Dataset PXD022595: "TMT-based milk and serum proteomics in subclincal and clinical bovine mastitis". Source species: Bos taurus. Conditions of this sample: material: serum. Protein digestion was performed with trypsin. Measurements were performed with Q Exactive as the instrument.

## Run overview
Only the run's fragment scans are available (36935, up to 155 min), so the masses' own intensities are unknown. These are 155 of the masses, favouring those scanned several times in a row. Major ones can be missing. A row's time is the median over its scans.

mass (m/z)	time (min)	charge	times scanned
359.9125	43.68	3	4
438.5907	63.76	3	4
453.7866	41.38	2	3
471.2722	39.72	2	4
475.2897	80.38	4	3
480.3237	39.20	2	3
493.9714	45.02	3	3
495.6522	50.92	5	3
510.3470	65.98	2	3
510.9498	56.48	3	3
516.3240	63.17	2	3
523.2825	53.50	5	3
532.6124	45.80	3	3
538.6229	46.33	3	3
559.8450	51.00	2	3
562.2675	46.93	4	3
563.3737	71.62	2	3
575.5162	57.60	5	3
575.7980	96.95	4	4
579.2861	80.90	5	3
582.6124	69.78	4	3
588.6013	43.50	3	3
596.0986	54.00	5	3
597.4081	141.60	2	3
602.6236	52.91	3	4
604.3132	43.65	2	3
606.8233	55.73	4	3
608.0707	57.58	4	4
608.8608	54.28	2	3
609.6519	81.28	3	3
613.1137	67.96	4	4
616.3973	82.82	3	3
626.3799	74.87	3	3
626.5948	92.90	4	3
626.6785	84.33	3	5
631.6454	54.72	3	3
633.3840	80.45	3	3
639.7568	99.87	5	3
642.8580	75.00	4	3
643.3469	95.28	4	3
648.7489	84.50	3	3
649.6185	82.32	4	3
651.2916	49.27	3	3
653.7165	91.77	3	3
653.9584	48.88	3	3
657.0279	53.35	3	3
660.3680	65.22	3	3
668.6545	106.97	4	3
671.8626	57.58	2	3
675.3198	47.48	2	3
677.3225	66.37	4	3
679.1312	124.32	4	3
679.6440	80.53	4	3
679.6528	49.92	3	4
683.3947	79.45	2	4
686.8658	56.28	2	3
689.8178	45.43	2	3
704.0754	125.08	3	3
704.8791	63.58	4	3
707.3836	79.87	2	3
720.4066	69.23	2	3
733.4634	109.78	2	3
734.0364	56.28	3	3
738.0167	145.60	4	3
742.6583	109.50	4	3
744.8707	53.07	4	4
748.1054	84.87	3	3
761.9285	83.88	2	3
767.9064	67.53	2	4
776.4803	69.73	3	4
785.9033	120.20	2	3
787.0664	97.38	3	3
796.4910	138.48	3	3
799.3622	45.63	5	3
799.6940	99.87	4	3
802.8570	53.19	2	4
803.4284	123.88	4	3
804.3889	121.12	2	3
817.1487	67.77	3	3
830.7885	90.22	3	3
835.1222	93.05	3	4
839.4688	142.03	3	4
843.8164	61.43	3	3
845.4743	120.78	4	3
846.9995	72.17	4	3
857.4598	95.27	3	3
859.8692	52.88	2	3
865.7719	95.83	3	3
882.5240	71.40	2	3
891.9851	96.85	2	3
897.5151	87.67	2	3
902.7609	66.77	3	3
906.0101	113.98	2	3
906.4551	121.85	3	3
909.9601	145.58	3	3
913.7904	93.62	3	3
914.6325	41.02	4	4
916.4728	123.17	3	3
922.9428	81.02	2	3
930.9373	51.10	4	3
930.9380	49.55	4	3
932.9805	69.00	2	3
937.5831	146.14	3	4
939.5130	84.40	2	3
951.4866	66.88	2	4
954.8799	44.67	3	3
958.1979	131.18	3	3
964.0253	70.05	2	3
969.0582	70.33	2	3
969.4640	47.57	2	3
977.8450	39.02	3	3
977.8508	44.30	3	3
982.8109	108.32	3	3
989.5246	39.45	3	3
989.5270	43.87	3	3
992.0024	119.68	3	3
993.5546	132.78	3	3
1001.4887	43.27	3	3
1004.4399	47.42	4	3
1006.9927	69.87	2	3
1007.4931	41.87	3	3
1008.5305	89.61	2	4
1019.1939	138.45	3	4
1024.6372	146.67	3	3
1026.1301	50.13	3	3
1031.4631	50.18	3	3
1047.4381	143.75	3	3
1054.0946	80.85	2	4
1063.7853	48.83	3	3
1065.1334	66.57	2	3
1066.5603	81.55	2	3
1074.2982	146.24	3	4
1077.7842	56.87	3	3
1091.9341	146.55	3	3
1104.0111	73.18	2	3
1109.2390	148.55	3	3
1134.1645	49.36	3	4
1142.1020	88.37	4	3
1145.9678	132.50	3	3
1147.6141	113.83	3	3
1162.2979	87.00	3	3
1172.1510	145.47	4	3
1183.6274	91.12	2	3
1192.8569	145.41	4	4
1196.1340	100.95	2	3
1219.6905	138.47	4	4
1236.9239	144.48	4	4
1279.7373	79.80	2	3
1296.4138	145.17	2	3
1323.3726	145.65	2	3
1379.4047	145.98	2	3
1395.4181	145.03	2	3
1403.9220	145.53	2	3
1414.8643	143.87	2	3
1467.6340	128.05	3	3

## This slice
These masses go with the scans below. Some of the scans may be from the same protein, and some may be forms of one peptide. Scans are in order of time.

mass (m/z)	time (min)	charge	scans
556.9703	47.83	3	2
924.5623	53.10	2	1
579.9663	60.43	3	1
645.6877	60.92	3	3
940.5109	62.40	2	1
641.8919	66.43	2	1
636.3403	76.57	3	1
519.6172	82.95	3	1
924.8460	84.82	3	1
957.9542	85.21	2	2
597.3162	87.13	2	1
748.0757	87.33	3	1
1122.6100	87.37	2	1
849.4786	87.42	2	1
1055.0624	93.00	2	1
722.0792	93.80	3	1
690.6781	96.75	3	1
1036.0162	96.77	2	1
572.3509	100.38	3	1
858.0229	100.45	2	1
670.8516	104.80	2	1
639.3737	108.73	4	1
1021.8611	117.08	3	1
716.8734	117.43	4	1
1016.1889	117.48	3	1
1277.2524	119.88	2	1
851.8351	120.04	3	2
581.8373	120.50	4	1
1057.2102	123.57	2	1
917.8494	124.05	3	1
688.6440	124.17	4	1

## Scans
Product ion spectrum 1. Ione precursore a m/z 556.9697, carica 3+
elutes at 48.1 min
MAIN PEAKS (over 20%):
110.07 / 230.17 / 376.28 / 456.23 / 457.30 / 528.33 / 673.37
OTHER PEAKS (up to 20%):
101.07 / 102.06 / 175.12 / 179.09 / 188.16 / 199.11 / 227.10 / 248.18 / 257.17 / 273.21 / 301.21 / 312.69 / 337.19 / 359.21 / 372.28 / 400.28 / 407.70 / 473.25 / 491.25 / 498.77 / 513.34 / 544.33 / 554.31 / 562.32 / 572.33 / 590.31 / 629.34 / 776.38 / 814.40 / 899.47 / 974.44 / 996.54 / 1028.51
Peptide: [TMT6plex]-ENVTPEEQHK[TMT6plex] (high)
Protein: Serpin A3-6 (SERPINA3-6, A2I7N2) (or a close relative)
Peaks accounted for: 101.07: imm Q; 102.06: imm E; 110.07: imm H; 199.11: internal TP; 227.10: internal PE; 230.17: intact tag; 257.17: y2(2+); 312.69: y3-NH3(2+); 359.21: b1; 376.28: y1; 456.23: b2-NH3; 473.25: b2; 498.77: y6(2+); 513.34: y2; 544.33: a3; 554.31: b3-H2O; 572.33: b3; 590.31: y8-NH3(2+); 673.37: b4; 899.47: b6; 996.54: y6; 1028.51: b7

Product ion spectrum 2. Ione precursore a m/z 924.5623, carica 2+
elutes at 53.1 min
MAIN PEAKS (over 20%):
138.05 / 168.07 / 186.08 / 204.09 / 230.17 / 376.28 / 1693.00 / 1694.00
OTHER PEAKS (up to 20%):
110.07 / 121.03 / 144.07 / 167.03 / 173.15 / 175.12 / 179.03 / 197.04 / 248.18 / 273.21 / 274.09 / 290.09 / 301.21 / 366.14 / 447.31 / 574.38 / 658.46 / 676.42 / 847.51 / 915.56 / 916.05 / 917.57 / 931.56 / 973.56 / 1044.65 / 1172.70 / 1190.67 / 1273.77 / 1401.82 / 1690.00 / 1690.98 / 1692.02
Peptide: [TMT6plex]-AK[TMT6plex]GSELQTQAK[TMT6plex] (high)
Protein: Apolipoprotein A-II (APOA2, P81644)
Peaks accounted for: 230.17: intact tag; 273.21: a1; 301.21: b1; 376.28: y1; 447.31: y2; 658.46: b2; 676.42: y4; 915.56: p-H2O(2+); 916.05: p-NH3(2+); 917.57: y6; 931.56: b5; 1044.65: b6; 1172.70: b7; 1190.67: y9; 1273.77: b8; 1401.82: b9

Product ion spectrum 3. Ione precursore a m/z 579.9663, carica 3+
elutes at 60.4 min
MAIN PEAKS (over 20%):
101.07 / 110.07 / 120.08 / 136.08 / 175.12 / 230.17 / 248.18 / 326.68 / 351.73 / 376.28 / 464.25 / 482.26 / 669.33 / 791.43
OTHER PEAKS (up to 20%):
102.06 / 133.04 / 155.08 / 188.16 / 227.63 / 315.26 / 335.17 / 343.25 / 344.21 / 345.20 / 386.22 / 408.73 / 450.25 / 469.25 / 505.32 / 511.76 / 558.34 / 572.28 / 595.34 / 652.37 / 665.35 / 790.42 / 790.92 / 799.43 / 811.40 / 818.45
Peptide: [TMT6plex]-DHLGFQAAPGPQDR (high)
Protein: Carboxypeptidase N subunit 2 (CPN2, A6QP30)
Peaks accounted for: 101.07: imm Q; 110.07: imm H; 120.08: imm F; 155.08: internal PG; 175.12: y1; 230.17: intact tag; 326.68: b4(2+); 335.17: y6(2+); 345.20: b1; 464.25: b6(2+); 482.26: b2; 572.28: y5; 595.34: b3; 669.33: y6; 799.43: b5; 811.40: y8

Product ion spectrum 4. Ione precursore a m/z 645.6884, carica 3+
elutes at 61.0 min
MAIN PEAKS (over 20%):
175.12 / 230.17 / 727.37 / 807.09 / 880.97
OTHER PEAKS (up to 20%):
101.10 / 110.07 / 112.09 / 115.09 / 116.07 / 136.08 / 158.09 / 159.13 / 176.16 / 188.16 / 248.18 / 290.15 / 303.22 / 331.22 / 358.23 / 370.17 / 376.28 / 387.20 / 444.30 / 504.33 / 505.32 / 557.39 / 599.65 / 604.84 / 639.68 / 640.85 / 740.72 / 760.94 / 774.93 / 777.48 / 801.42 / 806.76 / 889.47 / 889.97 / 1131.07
Peptide: [TMT6plex]-TIIYGSTSRPSGVPDR (high)
Protein: Ig lamda chain variable region (A0A6B9SE37)
Peaks accounted for: 112.09: imm R-NH3; 136.08: imm Y; 158.09: y1-NH3; 175.12: y1; 230.17: intact tag; 290.15: y2; 303.22: a1; 331.22: b1; 370.17: y3-NH3; 387.20: y3; 444.30: b2; 557.39: b3; 604.84: b9(2+); 639.68: p-H2O(3+); 727.37: y7; 774.93: b13(2+); 880.97: b15(2+)

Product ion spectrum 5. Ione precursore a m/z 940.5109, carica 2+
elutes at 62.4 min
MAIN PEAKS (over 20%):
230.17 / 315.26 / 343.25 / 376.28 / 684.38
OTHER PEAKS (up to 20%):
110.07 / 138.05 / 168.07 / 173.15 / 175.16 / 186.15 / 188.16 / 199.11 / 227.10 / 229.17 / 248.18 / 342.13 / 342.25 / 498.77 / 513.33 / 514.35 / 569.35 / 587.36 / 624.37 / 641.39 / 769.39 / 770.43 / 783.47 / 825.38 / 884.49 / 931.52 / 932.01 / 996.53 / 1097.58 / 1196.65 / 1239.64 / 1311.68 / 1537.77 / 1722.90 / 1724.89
Compared with scan 1, this peptide measures about 211.12 Da heavier. Shared peaks include scan 1's y1, y2, y6 and y6(2+). Moved by the same mass: that scan's b2 to 684.38 (b4 here), b4 to 884.49 (b6 here), b7 to 1239.64 (b9 here).
Peptide: [TMT6plex]-LPEN[Deamidated]VTPEEQHK[TMT6plex] (high)
Protein: Serpin A3-6 (SERPINA3-6, A2I7N2) (or a close relative)
Peaks accounted for: 110.07: imm H; 199.11: internal TP; 227.10: internal PE; 230.17: intact tag; 315.26: a1; 342.13: internal PEN[Deamidated]; 343.25: b1; 376.28: y1; 498.77: y6(2+); 513.33: y2; 569.35: b3; 624.37: y3-NH3; 641.39: y3; 684.38: b4; 769.39: y11(2+); 770.43: y4; 884.49: b6; 932.01: p-NH3(2+); 996.53: y6; 1097.58: y7; 1196.65: y8; 1239.64: b9; 1311.68: y9; 1537.77: y11

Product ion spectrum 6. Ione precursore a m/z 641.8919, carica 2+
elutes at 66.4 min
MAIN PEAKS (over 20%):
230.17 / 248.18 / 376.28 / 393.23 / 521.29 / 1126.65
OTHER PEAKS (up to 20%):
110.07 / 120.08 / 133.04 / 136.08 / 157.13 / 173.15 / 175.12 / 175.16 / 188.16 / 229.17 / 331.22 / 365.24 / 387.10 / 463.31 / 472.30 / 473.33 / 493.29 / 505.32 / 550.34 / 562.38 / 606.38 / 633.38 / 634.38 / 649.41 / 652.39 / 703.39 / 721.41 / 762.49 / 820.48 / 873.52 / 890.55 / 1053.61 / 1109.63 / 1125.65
Peptide: [TMT6plex]-YQLSVSK[TMT6plex] (high)
Protein: Fibrinogen beta chain (FGB, P02676)
Peaks accounted for: 136.08: imm Y; 230.17: intact tag; 365.24: a1; 376.28: y1; 393.23: b1; 463.31: y2; 493.29: a2; 521.29: b2; 562.38: y3; 606.38: a3; 633.38: p-NH3(2+); 634.38: b3; 649.41: y4; 703.39: b4-H2O; 721.41: b4; 762.49: y5; 820.48: b5; 873.52: y6-NH3; 890.55: y6

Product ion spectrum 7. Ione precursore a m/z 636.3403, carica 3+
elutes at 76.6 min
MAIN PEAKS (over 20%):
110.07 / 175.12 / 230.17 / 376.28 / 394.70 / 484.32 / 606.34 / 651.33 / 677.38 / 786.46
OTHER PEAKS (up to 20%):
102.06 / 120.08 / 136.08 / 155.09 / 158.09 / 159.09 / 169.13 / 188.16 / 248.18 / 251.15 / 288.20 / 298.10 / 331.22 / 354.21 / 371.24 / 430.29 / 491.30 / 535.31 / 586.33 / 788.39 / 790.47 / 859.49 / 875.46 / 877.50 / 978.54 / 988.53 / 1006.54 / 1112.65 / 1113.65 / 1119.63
Peptide: [TMT6plex]-GTFAALSELHC[Carbamidomethyl]DK[TMT6plex] (high)
Protein: Hemoglobin subunit beta (HBB, P02070) (or a close relative)
Peaks accounted for: 102.06: imm E; 110.07: imm H; 120.08: imm F; 230.17: intact tag; 251.15: internal LH; 298.10: internal HC[Carbamidomethyl]; 376.28: y1; 394.70: y4(2+); 491.30: y2; 535.31: b3; 606.34: b4; 651.33: y3; 677.38: b5; 788.39: y4; 790.47: b6; 859.49: b7-H2O; 877.50: b7; 978.54: a8; 988.53: b8-H2O; 1006.54: b8; 1119.63: b9

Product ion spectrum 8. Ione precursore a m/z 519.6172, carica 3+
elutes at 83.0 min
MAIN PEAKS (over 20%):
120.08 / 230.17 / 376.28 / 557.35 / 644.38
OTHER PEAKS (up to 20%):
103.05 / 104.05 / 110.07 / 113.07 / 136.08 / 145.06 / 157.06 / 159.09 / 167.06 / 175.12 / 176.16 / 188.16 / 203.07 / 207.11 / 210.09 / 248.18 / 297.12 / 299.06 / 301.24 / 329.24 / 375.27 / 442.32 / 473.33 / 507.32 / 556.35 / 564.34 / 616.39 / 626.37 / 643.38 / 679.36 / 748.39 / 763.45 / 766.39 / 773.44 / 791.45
Peptide: [TMT6plex]-VLDSFSN[Deamidated]GMK[TMT6plex] (high)
Protein: Hemoglobin subunit beta (HBB, P02070) (or a close relative)
Peaks accounted for: 104.05: imm M; 120.08: imm F; 203.07: internal DS; 230.17: intact tag; 301.24: a1; 329.24: b1; 376.28: y1; 442.32: b2; 507.32: y2; 557.35: b3; 564.34: y3; 616.39: a4; 626.37: b4-H2O; 644.38: b4; 679.36: y4; 748.39: y5-H2O; 763.45: a5; 766.39: y5; 773.44: b5-H2O; 791.45: b5

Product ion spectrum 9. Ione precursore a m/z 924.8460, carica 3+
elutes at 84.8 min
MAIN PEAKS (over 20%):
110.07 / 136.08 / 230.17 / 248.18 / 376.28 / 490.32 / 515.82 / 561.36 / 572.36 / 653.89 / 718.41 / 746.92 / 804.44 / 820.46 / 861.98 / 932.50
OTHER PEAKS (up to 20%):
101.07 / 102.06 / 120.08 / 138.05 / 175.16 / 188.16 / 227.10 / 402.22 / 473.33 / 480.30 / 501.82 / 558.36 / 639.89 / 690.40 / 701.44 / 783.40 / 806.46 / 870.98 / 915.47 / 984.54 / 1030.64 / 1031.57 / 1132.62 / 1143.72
Peptide: [TMT6plex]-GDK[TMT6plex]VTALYEGFTVQNEANK[TMT6plex] picked at isotope +1 (high)
Protein: Fibrinogen beta chain (FGB, P02676)
Peaks accounted for: 101.07: imm Q; 102.06: imm E; 120.08: imm F; 136.08: imm Y; 230.17: intact tag; 376.28: y1; 402.22: b2; 480.30: b5(2+); 490.32: y2; 515.82: b6(2+); 561.36: y3; 572.36: b7(2+); 653.89: b8(2+); 690.40: y4; 718.41: b9(2+); 746.92: b10(2+); 804.44: y5; 820.46: b11(2+); 861.98: b12-H2O(2+); 870.98: b12(2+); 915.47: y6-NH3; 932.50: y6; 984.54: b14(2+); 1030.64: b6; 1031.57: y7; 1132.62: y8; 1143.72: b7

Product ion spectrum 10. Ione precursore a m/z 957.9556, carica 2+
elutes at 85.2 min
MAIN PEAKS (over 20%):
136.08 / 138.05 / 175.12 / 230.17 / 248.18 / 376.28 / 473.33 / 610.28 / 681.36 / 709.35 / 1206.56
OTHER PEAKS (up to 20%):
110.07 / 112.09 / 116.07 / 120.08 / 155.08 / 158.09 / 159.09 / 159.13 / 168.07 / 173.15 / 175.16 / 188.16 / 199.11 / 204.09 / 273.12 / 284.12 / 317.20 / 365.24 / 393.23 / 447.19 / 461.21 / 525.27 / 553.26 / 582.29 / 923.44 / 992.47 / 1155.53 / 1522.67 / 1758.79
Peptide: [TMT6plex]-YC[Carbamidomethyl]GVPGEYWLGNDR (high)
Protein: Fibrinogen beta chain (FGB, P02676)
Peaks accounted for: 112.09: imm R-NH3; 136.08: imm Y; 155.08: internal PG; 158.09: y1-NH3; 159.09: imm W; 175.12: y1; 230.17: intact tag; 273.12: y2-NH3; 284.12: internal PGE; 365.24: a1; 393.23: b1; 447.19: internal PGEY; 461.21: y4; 525.27: a2; 553.26: b2; 582.29: a3; 610.28: b3; 681.36: a4; 709.35: b4; 923.44: y7; 992.47: b7; 1155.53: b8; 1206.56: y10; 1522.67: y13

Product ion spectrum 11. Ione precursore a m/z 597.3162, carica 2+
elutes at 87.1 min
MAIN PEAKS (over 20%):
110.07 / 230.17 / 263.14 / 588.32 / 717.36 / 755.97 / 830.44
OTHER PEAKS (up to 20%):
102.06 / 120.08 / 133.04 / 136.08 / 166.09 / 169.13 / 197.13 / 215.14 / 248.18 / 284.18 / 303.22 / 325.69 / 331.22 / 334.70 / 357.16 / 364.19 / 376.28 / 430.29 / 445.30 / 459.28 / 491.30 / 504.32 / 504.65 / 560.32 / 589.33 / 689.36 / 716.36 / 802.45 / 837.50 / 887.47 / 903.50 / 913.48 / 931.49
Peptide: [TMT6plex]-TQEELTPF (high)
Protein: Apolipoprotein A-II (APOA2, P81644)
Peaks accounted for: 102.06: imm E; 120.08: imm F; 166.09: y1; 197.13: internal LT-H2O; 215.14: internal LT; 230.17: intact tag; 263.14: y2; 303.22: a1; 331.22: b1; 364.19: y3; 459.28: b2; 560.32: a3; 588.32: b3; 689.36: a4; 717.36: b4; 802.45: a5; 830.44: b5; 903.50: a6; 913.48: b6-H2O; 931.49: b6

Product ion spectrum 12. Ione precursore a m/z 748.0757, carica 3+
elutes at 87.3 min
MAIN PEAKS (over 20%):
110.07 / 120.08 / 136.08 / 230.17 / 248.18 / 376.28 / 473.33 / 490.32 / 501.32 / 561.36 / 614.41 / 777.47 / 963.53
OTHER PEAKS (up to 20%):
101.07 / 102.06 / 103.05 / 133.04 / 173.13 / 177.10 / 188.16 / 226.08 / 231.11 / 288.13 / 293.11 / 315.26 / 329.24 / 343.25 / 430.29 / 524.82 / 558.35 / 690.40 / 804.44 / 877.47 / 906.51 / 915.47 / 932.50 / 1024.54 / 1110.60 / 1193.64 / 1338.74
Peptide: [TMT6plex]-VTALYEGFTVQNEANK[TMT6plex] (high)
Protein: Fibrinogen beta chain (FGB, P02676)
Peaks accounted for: 101.07: imm Q; 102.06: imm E; 120.08: imm F; 136.08: imm Y; 230.17: intact tag; 293.11: internal YE; 329.24: b1; 376.28: y1; 430.29: b2; 473.33: a3; 490.32: y2; 501.32: b3; 561.36: y3; 614.41: b4; 690.40: y4; 777.47: b5; 804.44: y5; 906.51: b6; 915.47: y6-NH3; 932.50: y6; 963.53: b7; 1110.60: b8; 1193.64: b9-H2O

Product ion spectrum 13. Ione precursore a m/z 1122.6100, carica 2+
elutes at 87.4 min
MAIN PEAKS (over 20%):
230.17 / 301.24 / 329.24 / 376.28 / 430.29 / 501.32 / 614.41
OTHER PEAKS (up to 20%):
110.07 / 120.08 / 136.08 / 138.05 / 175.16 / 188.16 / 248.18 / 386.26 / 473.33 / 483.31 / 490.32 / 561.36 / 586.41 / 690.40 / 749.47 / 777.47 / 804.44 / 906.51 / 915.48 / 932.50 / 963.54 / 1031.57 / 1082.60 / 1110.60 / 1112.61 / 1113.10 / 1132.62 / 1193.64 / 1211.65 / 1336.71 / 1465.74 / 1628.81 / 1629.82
Peptide: [TMT6plex]-VTALYEGFTVQNEANK[TMT6plex] picked at isotope +2 (high)
Protein: Fibrinogen beta chain (FGB, P02676)
Peaks accounted for: 120.08: imm F; 136.08: imm Y; 230.17: intact tag; 301.24: a1; 329.24: b1; 376.28: y1; 430.29: b2; 473.33: a3; 483.31: b3-H2O; 490.32: y2; 501.32: b3; 561.36: y3; 586.41: a4; 614.41: b4; 690.40: y4; 749.47: a5; 777.47: b5; 804.44: y5; 906.51: b6; 915.48: y6-NH3; 932.50: y6; 963.54: b7; 1031.57: y7; 1082.60: a8; 1110.60: b8; 1112.61: p-H2O(2+); 1113.10: p-NH3(2+); 1132.62: y8; 1193.64: b9-H2O; 1211.65: b9; 1336.71: y10; 1465.74: y11; 1628.81: y12; 1629.82: y12 M+1

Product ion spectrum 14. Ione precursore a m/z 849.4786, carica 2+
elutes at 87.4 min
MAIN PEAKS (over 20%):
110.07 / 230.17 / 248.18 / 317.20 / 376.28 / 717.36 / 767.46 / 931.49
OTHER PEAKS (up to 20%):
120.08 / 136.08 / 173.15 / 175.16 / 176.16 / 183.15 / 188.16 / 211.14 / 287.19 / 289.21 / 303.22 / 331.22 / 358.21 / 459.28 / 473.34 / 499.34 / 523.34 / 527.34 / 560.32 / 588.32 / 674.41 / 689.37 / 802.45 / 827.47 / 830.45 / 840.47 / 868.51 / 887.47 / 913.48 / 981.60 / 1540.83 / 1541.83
Compared with scan 11, this peptide measures about 504.32 Da heavier. Recurring here: that scan's b1, b2, b3, b4, b5 and b6. Shifted by that mass: scan 11's y2 to 767.46 (y4 here), y3 to 868.51 (y5 here).
Peptide: [TMT6plex]-TQEELTPFFK[TMT6plex] (high)
Protein: Apolipoprotein A-II (APOA2, P81644)
Peaks accounted for: 120.08: imm F; 230.17: intact tag; 303.22: a1; 331.22: b1; 376.28: y1; 459.28: b2; 523.34: y2; 560.32: a3; 588.32: b3; 689.37: a4; 717.36: b4; 767.46: y4; 802.45: a5; 830.45: b5; 840.47: p-H2O(2+); 868.51: y5; 913.48: b6-H2O; 931.49: b6; 981.60: y6

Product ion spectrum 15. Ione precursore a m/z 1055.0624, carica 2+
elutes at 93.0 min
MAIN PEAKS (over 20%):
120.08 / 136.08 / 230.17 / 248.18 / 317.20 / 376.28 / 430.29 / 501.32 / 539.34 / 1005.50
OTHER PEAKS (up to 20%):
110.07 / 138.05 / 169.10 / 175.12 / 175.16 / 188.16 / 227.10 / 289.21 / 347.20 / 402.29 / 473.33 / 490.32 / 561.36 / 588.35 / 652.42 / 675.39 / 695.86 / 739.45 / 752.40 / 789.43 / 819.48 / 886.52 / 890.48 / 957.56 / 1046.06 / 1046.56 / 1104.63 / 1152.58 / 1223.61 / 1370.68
Peptide: [TMT6plex]-SLASSNTDFAFSLYK[TMT6plex] (high)
Protein: Serpin A3-6 (SERPINA3-6, A2I7N2) (or a close relative)
Peaks accounted for: 120.08: imm F; 136.08: imm Y; 230.17: intact tag; 289.21: a1; 317.20: b1; 376.28: y1; 402.29: a2; 430.29: b2; 473.33: a3; 501.32: b3; 539.34: y2; 588.35: b4; 652.42: y3; 675.39: b5; 739.45: y4; 789.43: b6; 886.52: y5; 890.48: b7; 957.56: y6; 1005.50: b8; 1046.06: p-H2O(2+); 1046.56: p-NH3(2+); 1104.63: y7; 1152.58: b9; 1223.61: b10; 1370.68: b11

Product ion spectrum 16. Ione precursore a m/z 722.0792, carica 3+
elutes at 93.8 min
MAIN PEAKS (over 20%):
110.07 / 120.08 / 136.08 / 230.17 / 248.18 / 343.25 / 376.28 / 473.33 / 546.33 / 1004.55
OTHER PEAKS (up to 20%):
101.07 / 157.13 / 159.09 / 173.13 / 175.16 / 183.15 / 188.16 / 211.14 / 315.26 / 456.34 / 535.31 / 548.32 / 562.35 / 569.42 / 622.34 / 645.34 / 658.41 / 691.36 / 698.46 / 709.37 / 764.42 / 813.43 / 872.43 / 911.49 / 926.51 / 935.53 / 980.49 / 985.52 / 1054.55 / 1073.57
Peptide: [TMT6plex]-LLIEMEDWK[TMT6plex]GDK[TMT6plex] (high)
Protein: Fibrinogen beta chain (FGB, P02676)
Peaks accounted for: 159.09: imm W; 230.17: intact tag; 315.26: a1; 343.25: b1; 376.28: y1; 456.34: b2; 546.33: y5(2+); 548.32: y3; 569.42: b3; 698.46: b4; 911.49: y11(2+); 1073.57: b7

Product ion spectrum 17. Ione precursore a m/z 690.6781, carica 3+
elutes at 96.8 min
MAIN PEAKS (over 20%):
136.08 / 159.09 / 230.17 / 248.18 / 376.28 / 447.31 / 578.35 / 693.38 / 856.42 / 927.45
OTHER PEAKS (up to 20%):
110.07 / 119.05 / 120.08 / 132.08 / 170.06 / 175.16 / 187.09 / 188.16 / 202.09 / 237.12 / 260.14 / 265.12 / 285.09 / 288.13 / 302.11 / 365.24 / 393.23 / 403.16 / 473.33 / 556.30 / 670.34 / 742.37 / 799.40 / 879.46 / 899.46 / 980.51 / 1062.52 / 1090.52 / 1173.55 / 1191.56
Peptide: [TMT6plex]-YYWGGAYTWDMAK[TMT6plex] (high)
Protein: Fibrinogen beta chain (FGB, P02676)
Peaks accounted for: 136.08: imm Y; 159.09: imm W; 230.17: intact tag; 237.12: internal YT-CO; 260.14: internal TW-CO; 265.12: internal YT; 288.13: internal TW; 302.11: internal WD; 365.24: a1; 376.28: y1; 393.23: b1; 403.16: internal TWD; 447.31: y2; 556.30: b2; 578.35: y3; 693.38: y4; 742.37: b3; 799.40: b4; 856.42: b5; 879.46: y5; 899.46: a6; 927.45: b6; 980.51: y6; 1062.52: a7; 1090.52: b7; 1173.55: b8-H2O; 1191.56: b8

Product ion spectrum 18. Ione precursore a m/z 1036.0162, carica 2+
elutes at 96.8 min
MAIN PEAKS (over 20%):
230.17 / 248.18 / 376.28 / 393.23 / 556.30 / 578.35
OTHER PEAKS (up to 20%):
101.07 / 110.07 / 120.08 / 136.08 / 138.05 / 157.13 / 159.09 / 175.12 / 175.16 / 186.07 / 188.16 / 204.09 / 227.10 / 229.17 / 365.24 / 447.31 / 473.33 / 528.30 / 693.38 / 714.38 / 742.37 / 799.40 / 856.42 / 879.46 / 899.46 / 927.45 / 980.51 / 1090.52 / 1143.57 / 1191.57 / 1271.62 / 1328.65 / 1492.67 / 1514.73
Peptide: [TMT6plex]-YYWGGAYTWDMAK[TMT6plex] picked at isotope +1 (high)
Protein: Fibrinogen beta chain (FGB, P02676)
Peaks accounted for: 136.08: imm Y; 159.09: imm W; 230.17: intact tag; 365.24: a1; 376.28: y1; 393.23: b1; 447.31: y2; 528.30: a2; 556.30: b2; 578.35: y3; 693.38: y4; 714.38: a3; 742.37: b3; 799.40: b4; 856.42: b5; 879.46: y5; 899.46: a6; 927.45: b6; 980.51: y6; 1090.52: b7; 1143.57: y7; 1191.57: b8; 1271.62: y9; 1328.65: y10; 1492.67: b10; 1514.73: y11

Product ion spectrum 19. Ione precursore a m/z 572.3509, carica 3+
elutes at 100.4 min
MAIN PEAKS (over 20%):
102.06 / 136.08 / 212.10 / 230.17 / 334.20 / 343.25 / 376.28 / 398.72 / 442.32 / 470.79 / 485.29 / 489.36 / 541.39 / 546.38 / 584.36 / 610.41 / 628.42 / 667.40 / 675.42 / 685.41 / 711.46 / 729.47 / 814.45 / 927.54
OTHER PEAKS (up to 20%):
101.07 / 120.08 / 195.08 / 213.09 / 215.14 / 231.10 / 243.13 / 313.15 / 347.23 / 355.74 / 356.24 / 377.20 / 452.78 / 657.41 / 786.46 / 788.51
Peptide: [TMT6plex]-GPTVTEILEGLK[TMT6plex] (high)
Protein: Serpin A3-6 (SERPINA3-6, A2I7N2) (or a close relative)
Peaks accounted for: 102.06: imm E; 213.09: internal TE-H2O; 215.14: internal EI-CO; 230.17: intact tag; 231.10: internal TE; 243.13: internal EI; 376.28: y1; 485.29: b3; 489.36: y2; 546.38: y3; 584.36: b4; 657.41: y4-H2O; 667.40: b5-H2O; 675.42: y4; 685.41: b5; 786.46: a6; 788.51: y5; 814.45: b6; 927.54: b7

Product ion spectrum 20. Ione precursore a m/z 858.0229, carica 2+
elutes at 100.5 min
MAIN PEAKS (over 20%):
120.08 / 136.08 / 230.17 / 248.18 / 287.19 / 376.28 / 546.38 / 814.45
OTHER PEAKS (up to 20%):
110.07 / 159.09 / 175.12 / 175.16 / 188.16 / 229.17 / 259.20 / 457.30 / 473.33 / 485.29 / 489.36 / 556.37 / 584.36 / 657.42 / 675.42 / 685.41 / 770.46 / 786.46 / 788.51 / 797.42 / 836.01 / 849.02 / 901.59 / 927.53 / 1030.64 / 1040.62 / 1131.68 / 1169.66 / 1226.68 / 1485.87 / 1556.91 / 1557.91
Same neutral mass as scan 19, at another charge and at about the same time. Shared peaks include that scan's b5, b6, b7, y1, y2, y3, y4 and y5.
Peptide: [TMT6plex]-GPTVTEILEGLK[TMT6plex] (high)
Protein: Serpin A3-6 (SERPINA3-6, A2I7N2) (or a close relative)
Peaks accounted for: 230.17: intact tag; 259.20: a1; 287.19: b1; 376.28: y1; 457.30: a3; 485.29: b3; 489.36: y2; 546.38: y3; 556.37: a4; 584.36: b4; 657.42: y4-H2O; 675.42: y4; 685.41: b5; 786.46: a6; 788.51: y5; 814.45: b6; 849.02: p-H2O(2+); 901.59: y6; 927.53: b7; 1030.64: y7; 1040.62: b8; 1131.68: y8; 1169.66: b9; 1226.68: b10

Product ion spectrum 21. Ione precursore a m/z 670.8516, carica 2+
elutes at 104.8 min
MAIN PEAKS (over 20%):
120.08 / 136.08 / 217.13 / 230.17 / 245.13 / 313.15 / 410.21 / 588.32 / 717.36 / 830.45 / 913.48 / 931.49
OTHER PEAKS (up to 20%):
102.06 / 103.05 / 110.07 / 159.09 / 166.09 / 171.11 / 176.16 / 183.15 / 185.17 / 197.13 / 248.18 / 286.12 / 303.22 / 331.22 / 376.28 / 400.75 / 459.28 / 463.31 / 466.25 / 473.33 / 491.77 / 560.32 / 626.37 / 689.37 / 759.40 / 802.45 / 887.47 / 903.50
Relative to scan 11, this peptide measures about 147.07 Da heavier. Recurring here: scan 11's b1, b2, b3, b4, b5, b6 and y1. Shifted by that mass: scan 11's y2 to 410.21 (y3 here).
Peptide: [TMT6plex]-TQEELTPFF (high)
Protein: Apolipoprotein A-II (APOA2, P81644)
Peaks accounted for: 102.06: imm E; 120.08: imm F; 166.09: y1; 217.13: internal PF-CO; 230.17: intact tag; 245.13: internal PF; 303.22: a1; 313.15: y2; 331.22: b1; 410.21: y3; 459.28: b2; 560.32: a3; 588.32: b3; 689.37: a4; 717.36: b4; 802.45: a5; 830.45: b5; 903.50: a6; 913.48: b6-H2O; 931.49: b6

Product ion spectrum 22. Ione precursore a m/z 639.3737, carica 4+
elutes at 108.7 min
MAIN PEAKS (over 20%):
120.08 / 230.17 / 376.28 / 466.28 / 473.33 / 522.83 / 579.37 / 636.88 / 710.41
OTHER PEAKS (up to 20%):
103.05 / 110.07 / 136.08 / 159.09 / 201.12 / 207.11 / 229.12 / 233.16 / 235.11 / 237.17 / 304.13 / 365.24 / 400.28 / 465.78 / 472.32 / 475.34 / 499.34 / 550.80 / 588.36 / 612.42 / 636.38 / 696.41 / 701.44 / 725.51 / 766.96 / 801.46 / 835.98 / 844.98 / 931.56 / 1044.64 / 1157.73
Peptide: [TMT6plex]-K[TMT6plex]AGTDLLN[Deamidated]FLSSFIDPK[TMT6plex] (high)
Protein: Apolipoprotein A-II (APOA2, P81644)
Peaks accounted for: 120.08: imm F; 201.12: internal LS; 207.11: internal SF-CO; 229.12: internal DL; 230.17: intact tag; 235.11: internal SF; 237.17: y2(2+); 376.28: y1; 466.28: b5(2+); 473.33: y2; 522.83: b6(2+); 579.37: b7(2+); 588.36: y3; 636.88: b8(2+); 701.44: y4; 710.41: b9(2+); 766.96: b10(2+); 801.46: b11-H2O(2+); 844.98: b12-H2O(2+); 931.56: b5; 1044.64: b6; 1157.73: b7

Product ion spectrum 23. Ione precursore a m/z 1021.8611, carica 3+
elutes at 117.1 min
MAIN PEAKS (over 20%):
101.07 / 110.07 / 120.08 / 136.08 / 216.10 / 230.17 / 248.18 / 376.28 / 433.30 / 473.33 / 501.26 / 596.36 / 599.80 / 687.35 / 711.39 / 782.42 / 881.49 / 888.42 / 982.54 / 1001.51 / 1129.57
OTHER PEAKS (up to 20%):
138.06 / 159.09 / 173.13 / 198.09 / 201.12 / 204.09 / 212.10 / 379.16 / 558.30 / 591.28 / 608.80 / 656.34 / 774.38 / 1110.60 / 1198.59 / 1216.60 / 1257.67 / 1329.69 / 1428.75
Peptide: [TMT6plex]-QAEESNLQSLVSQYFQTVADYGK[TMT6plex] (high)
Protein: Apolipoprotein A-II (APOA2, P81644)
Peaks accounted for: 101.07: imm Q; 120.08: imm F; 136.08: imm Y; 173.13: internal SL-CO; 198.09: internal QS-H2O; 201.12: internal SL; 216.10: internal QS; 230.17: intact tag; 376.28: y1; 379.16: internal SQY; 433.30: y2; 558.30: b3; 596.36: y3; 687.35: b4; 711.39: y4; 774.38: b5; 782.42: y5; 881.49: y6; 888.42: b6; 982.54: y7; 1001.51: b7; 1110.60: y8; 1129.57: b8; 1198.59: b9-H2O; 1216.60: b9; 1257.67: y9; 1329.69: b10; 1428.75: b11

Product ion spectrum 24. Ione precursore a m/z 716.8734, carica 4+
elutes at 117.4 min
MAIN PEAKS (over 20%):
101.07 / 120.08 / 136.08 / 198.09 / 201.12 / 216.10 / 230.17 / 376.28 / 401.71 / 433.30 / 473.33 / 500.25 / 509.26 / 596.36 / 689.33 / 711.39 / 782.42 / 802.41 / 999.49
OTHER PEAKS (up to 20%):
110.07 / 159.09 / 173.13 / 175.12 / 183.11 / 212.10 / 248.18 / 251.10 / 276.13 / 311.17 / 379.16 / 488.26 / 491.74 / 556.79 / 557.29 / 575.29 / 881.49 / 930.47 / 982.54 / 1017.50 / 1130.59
Relative to scan 23, this peptide measures about 199.10 Da lighter. Recurring here: that scan's y1, y2, y3, y4, y5, y6 and y7. Shifted by that mass: scan 23's b4 to 488.26 (b2 here), b5 to 575.29 (b3 here), b6 to 689.33 (b4 here), b7 to 802.41 (b5 here), b8 to 930.47 (b6 here).
Peptide: [TMT6plex]-EESNLQSLVSQYFQTVADYGK[TMT6plex] (high)
Protein: Apolipoprotein A-II (APOA2, P81644)
Peaks accounted for: 101.07: imm Q; 120.08: imm F; 136.08: imm Y; 173.13: internal SL-CO; 183.11: internal SL-H2O; 198.09: internal QS-H2O; 201.12: internal SL; 216.10: internal QS; 230.17: intact tag; 276.13: internal FQ; 376.28: y1; 379.16: internal SQY; 433.30: y2; 488.26: b2; 575.29: b3; 596.36: y3; 689.33: b4; 711.39: y4; 782.42: y5; 802.41: b5; 881.49: y6; 930.47: b6; 982.54: y7; 999.49: b7-H2O; 1017.50: b7; 1130.59: b8

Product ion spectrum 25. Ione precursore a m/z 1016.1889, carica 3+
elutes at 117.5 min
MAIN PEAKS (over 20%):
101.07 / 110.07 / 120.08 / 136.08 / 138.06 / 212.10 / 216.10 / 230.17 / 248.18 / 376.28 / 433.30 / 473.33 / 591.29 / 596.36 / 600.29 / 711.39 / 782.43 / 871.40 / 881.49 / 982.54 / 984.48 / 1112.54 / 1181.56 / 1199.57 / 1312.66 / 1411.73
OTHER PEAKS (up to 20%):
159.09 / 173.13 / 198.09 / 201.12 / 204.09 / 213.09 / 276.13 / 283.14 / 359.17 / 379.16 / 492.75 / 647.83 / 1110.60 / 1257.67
Compared with scan 23, the neutral mass is about 17.02 Da lighter. Recurring here: scan 23's y2, y3, y4, y5, y6, y7, y8 and y9. Shifted by that mass: that scan's b6 to 871.40, b7 to 984.48, b8 to 1112.54, b9 to 1199.57, b10 to 1312.66.
Peptide: [TMT6plex]-QAEESN[Ammonia-loss]LQSLVSQYFQTVADYGK[TMT6plex] (low) / [TMT6plex]-Q[Ammonia-loss]AEESNLQSLVSQYFQTVADYGK[TMT6plex] (very low)
Protein: Apolipoprotein A-II (APOA2, P81644), if the peptide is right
Peaks accounted for, assuming the first: 101.07: imm Q; 120.08: imm F; 136.08: imm Y; 173.13: internal SL-CO; 198.09: internal QS-H2O; 201.12: internal SL; 216.10: internal QS; 230.17: intact tag; 276.13: internal FQ; 376.28: y1; 379.16: internal SQY; 433.30: y2; 596.36: y3; 711.39: y4; 782.43: y5; 871.40: b6; 881.49: y6; 982.54: y7; 984.48: b7; 1110.60: y8; 1112.54: b8; 1181.56: b9-H2O; 1199.57: b9; 1257.67: y9; 1312.66: b10; 1411.73: b11

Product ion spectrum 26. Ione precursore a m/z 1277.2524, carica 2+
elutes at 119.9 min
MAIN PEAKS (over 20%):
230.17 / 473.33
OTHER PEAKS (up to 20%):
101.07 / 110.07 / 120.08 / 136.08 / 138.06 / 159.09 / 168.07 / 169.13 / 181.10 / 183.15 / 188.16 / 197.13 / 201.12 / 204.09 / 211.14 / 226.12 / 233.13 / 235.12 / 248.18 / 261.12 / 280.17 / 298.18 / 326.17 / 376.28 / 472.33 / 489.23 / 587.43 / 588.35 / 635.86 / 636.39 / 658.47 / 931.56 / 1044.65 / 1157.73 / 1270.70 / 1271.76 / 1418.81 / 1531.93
Compared with scan 22, this peptide measures about 0.98 Da lighter. The peaks in common include scan 22's b5, b6, b7, y1, y2 and y3. Shifted by that mass, divided by the ion's charge: scan 22's b8(2+) to 636.39.
Peptide: [TMT6plex]-K[TMT6plex]AGTDLLNFLSSFIDPK[TMT6plex] (high)
Protein: Apolipoprotein A-II (APOA2, P81644)
Peaks accounted for: 120.08: imm F; 201.12: internal LS; 230.17: intact tag; 326.17: internal IDP; 376.28: y1; 473.33: y2; 587.43: b1; 588.35: y3; 636.39: b8(2+); 658.47: b2; 931.56: b5; 1044.65: b6; 1157.73: b7; 1271.76: b8; 1531.93: b10

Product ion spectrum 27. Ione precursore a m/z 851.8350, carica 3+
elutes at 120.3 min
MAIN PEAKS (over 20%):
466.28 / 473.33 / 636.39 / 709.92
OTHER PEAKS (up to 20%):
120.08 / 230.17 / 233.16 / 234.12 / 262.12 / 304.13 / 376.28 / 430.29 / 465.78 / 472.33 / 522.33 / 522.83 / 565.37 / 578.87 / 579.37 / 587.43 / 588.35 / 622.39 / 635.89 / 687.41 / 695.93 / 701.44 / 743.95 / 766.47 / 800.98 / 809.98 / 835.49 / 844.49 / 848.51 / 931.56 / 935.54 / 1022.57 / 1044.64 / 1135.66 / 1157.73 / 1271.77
Same neutral mass as scan 26, in a different charge state and at about the same time. The peaks in common include scan 26's b5, b6, b7, b8, b8(2+), y1, y2 and y3.
Peptide: [TMT6plex]-K[TMT6plex]AGTDLLNFLSSFIDPK[TMT6plex] (high)
Protein: Apolipoprotein A-II (APOA2, P81644)
Peaks accounted for: 120.08: imm F; 230.17: intact tag; 234.12: internal NF-CO; 262.12: internal NF; 376.28: y1; 466.28: b5(2+); 473.33: y2; 522.83: b6(2+); 579.37: b7(2+); 587.43: b1; 588.35: y3; 636.39: b8(2+); 701.44: y4; 709.92: b9(2+); 766.47: b10(2+); 800.98: b11-H2O(2+); 809.98: b11(2+); 844.49: b12-H2O(2+); 848.51: y5; 931.56: b5; 935.54: y6; 1022.57: y7; 1044.64: b6; 1135.66: y8; 1157.73: b7; 1271.77: b8

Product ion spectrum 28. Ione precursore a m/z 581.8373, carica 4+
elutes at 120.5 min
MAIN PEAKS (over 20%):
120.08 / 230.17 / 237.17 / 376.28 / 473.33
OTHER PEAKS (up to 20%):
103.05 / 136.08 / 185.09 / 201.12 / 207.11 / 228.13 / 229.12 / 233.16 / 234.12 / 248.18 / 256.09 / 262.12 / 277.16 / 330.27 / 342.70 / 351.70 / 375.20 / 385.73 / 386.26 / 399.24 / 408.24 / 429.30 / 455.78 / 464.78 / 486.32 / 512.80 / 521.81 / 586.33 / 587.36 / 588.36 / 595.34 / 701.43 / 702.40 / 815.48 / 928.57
Against scan 27, this peptide measures about 229.16 Da lighter. Recurring here: scan 27's y1, y2, y3 and y4. Shifted by that mass, divided by the ion's charge: that scan's b5 to 702.40, b5(2+) to 351.70, b6 to 815.48, b6(2+) to 408.24, b7 to 928.57.
Peptide: K[TMT6plex]AGTDLLNFLSSFIDPK[TMT6plex] (fairly high) / [TMT6plex]-KAGTDLLNFLSSFIDPK[TMT6plex] (very low)
Protein: Apolipoprotein A-II (APOA2, P81644)
Peaks accounted for, assuming the first: 120.08: imm F; 201.12: internal LS; 228.13: internal LN; 229.12: internal DL; 230.17: intact tag; 234.12: internal NF-CO; 237.17: y2(2+); 262.12: internal NF; 330.27: a1; 342.70: b5-H2O(2+); 351.70: b5(2+); 375.20: internal LNF; 376.28: y1; 399.24: b6-H2O(2+); 408.24: b6(2+); 429.30: b2; 455.78: b7-H2O(2+); 464.78: b7(2+); 473.33: y2; 486.32: b3; 512.80: b8-H2O(2+); 521.81: b8(2+); 586.33: b9-H2O(2+); 588.36: y3; 595.34: b9(2+); 701.43: y4; 702.40: b5; 815.48: b6; 928.57: b7

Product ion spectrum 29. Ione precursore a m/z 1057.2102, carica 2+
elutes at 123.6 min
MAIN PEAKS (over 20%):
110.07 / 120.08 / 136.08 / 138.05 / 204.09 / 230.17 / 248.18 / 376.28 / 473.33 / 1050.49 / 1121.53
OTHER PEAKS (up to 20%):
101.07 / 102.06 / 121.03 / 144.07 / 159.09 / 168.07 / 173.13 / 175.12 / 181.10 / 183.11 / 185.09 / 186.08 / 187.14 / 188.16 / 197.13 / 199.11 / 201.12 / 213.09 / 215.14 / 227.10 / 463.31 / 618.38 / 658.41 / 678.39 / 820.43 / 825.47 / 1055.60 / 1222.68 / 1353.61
Peptide: unassigned

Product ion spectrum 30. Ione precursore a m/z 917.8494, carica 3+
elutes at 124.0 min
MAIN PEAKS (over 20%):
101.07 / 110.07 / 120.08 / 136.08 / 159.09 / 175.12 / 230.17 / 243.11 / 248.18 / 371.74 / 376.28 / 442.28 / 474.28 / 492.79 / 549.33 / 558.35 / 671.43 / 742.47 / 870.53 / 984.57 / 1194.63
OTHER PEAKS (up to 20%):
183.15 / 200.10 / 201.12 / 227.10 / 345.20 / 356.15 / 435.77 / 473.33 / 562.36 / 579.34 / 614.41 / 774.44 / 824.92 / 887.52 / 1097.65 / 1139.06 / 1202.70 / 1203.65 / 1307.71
Peptide: [TMT6plex]-TLNLAQNLLAYLPEELFHPLGR (high)
Protein: Carboxypeptidase N subunit 2 (CPN2, A6QP30)
Peaks accounted for: 101.07: imm Q; 110.07: imm H; 120.08: imm F; 136.08: imm Y; 175.12: y1; 200.10: internal AQ; 227.10: internal PE; 230.17: intact tag; 243.11: internal QN; 356.15: internal PEE; 442.28: y4; 558.35: b3; 579.34: y5; 671.43: b4; 742.47: b5; 870.53: b6; 984.57: b7; 1097.65: b8; 1194.63: y10; 1307.71: y11

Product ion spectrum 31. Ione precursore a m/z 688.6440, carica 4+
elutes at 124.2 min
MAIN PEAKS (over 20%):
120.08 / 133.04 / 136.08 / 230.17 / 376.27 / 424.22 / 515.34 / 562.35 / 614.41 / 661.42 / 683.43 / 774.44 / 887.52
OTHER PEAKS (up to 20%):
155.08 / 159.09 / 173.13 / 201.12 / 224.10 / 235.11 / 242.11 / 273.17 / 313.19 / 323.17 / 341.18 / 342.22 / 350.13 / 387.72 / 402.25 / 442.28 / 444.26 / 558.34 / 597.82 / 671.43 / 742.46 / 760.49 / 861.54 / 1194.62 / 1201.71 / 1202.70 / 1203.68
Same neutral mass as scan 30, at another charge and at about the same time. The peaks in common include scan 30's b3, b4, b5, y4 and y10.
Peptide: [TMT6plex]-TLNLAQNLLAYLPEELFHPLGR (low)
Protein: Carboxypeptidase N subunit 2 (CPN2, A6QP30), if the peptide is right
Peaks accounted for: 120.08: imm F; 136.08: imm Y; 230.17: intact tag; 442.28: y4; 558.34: b3; 597.82: y10(2+); 671.43: b4; 742.46: b5; 1194.62: y10

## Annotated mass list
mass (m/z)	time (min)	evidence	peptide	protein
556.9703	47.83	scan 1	[TMT6plex]-ENVTPEEQHK[TMT6plex]	SERPINA3-6 (or a close relative)
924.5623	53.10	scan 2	[TMT6plex]-AK[TMT6plex]GSELQTQAK[TMT6plex]	APOA2
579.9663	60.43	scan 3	[TMT6plex]-DHLGFQAAPGPQDR	CPN2
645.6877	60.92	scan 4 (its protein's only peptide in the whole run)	[TMT6plex]-TIIYGSTSRPSGVPDR	Ig lamda chain variable region (A0A6B9SE37) (rests on one peptide)
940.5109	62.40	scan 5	[TMT6plex]-LPEN[Deamidated]VTPEEQHK[TMT6plex]	SERPINA3-6 (or a close relative)
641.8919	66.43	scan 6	[TMT6plex]-YQLSVSK[TMT6plex]	FGB
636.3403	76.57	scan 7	[TMT6plex]-GTFAALSELHC[Carbamidomethyl]DK[TMT6plex]	HBB (or a close relative)
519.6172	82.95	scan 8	[TMT6plex]-VLDSFSN[Deamidated]GMK[TMT6plex]	HBB (or a close relative)
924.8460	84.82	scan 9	[TMT6plex]-GDK[TMT6plex]VTALYEGFTVQNEANK[TMT6plex] picked at isotope +1	FGB
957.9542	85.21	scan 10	[TMT6plex]-YC[Carbamidomethyl]GVPGEYWLGNDR	FGB
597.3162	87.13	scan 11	[TMT6plex]-TQEELTPF	APOA2
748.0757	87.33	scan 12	[TMT6plex]-VTALYEGFTVQNEANK[TMT6plex]	FGB
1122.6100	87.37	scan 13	[TMT6plex]-VTALYEGFTVQNEANK[TMT6plex] picked at isotope +2	FGB
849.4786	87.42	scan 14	[TMT6plex]-TQEELTPFFK[TMT6plex]	APOA2
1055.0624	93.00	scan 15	[TMT6plex]-SLASSNTDFAFSLYK[TMT6plex]	SERPINA3-6 (or a close relative)
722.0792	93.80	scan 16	[TMT6plex]-LLIEMEDWK[TMT6plex]GDK[TMT6plex]	FGB
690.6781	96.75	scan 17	[TMT6plex]-YYWGGAYTWDMAK[TMT6plex]	FGB
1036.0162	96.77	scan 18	[TMT6plex]-YYWGGAYTWDMAK[TMT6plex] picked at isotope +1	FGB
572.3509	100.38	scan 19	[TMT6plex]-GPTVTEILEGLK[TMT6plex]	SERPINA3-6 (or a close relative)
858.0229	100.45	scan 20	[TMT6plex]-GPTVTEILEGLK[TMT6plex]	SERPINA3-6 (or a close relative)
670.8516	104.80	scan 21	[TMT6plex]-TQEELTPFF	APOA2
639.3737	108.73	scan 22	[TMT6plex]-K[TMT6plex]AGTDLLN[Deamidated]FLSSFIDPK[TMT6plex]	APOA2
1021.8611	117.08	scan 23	[TMT6plex]-QAEESNLQSLVSQYFQTVADYGK[TMT6plex]	APOA2
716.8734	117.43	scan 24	[TMT6plex]-EESNLQSLVSQYFQTVADYGK[TMT6plex]	APOA2
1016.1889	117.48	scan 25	[TMT6plex]-QAEESN[Ammonia-loss]LQSLVSQYFQTVADYGK[TMT6plex] (uncertain)	APOA2, if the peptide is right
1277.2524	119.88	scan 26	[TMT6plex]-K[TMT6plex]AGTDLLNFLSSFIDPK[TMT6plex]	APOA2
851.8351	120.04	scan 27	[TMT6plex]-K[TMT6plex]AGTDLLNFLSSFIDPK[TMT6plex]	APOA2
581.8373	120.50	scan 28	K[TMT6plex]AGTDLLNFLSSFIDPK[TMT6plex] (site uncertain)	APOA2
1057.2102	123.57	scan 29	no label	-
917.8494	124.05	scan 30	[TMT6plex]-TLNLAQNLLAYLPEELFHPLGR	CPN2
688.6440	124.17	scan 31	[TMT6plex]-TLNLAQNLLAYLPEELFHPLGR (uncertain)	CPN2, if the peptide is right

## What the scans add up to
- Scans 1, 5, 15, 19 and 20: 4 peptides of Serpin A3-6 (SERPINA3-6, A2I7N2). These scans cover residues 26-37, 45-59 and 90-101 of its 414 residues. Each could also come from a close relative.
- Scans 2, 11, 14, 21, 22, 23, 24, 26, 27 and 28: 7 peptides of Apolipoprotein A-II (APOA2, P81644). These scans cover residues 24-46, 52-62 and 68-94 of its 100 residues. Scan 25 may belong here too.
- Scans 3 and 30: 2 peptides of Carboxypeptidase N subunit 2 (CPN2, A6QP30). These scans cover residues 173-194 and 450-463 of its 548 residues. Scan 31 may belong here too.
- Scans 6, 9, 10, 12, 13, 16, 17 and 18: 6 peptides of Fibrinogen beta chain (FGB, P02676). These scans cover residues 292-305, 317-351 and 423-435 of its 468 residues.
- Scans 7 and 8: 2 peptides of Hemoglobin subunit beta (HBB, P02070). These scans cover residues 66-75 and 82-94 of its 145 residues.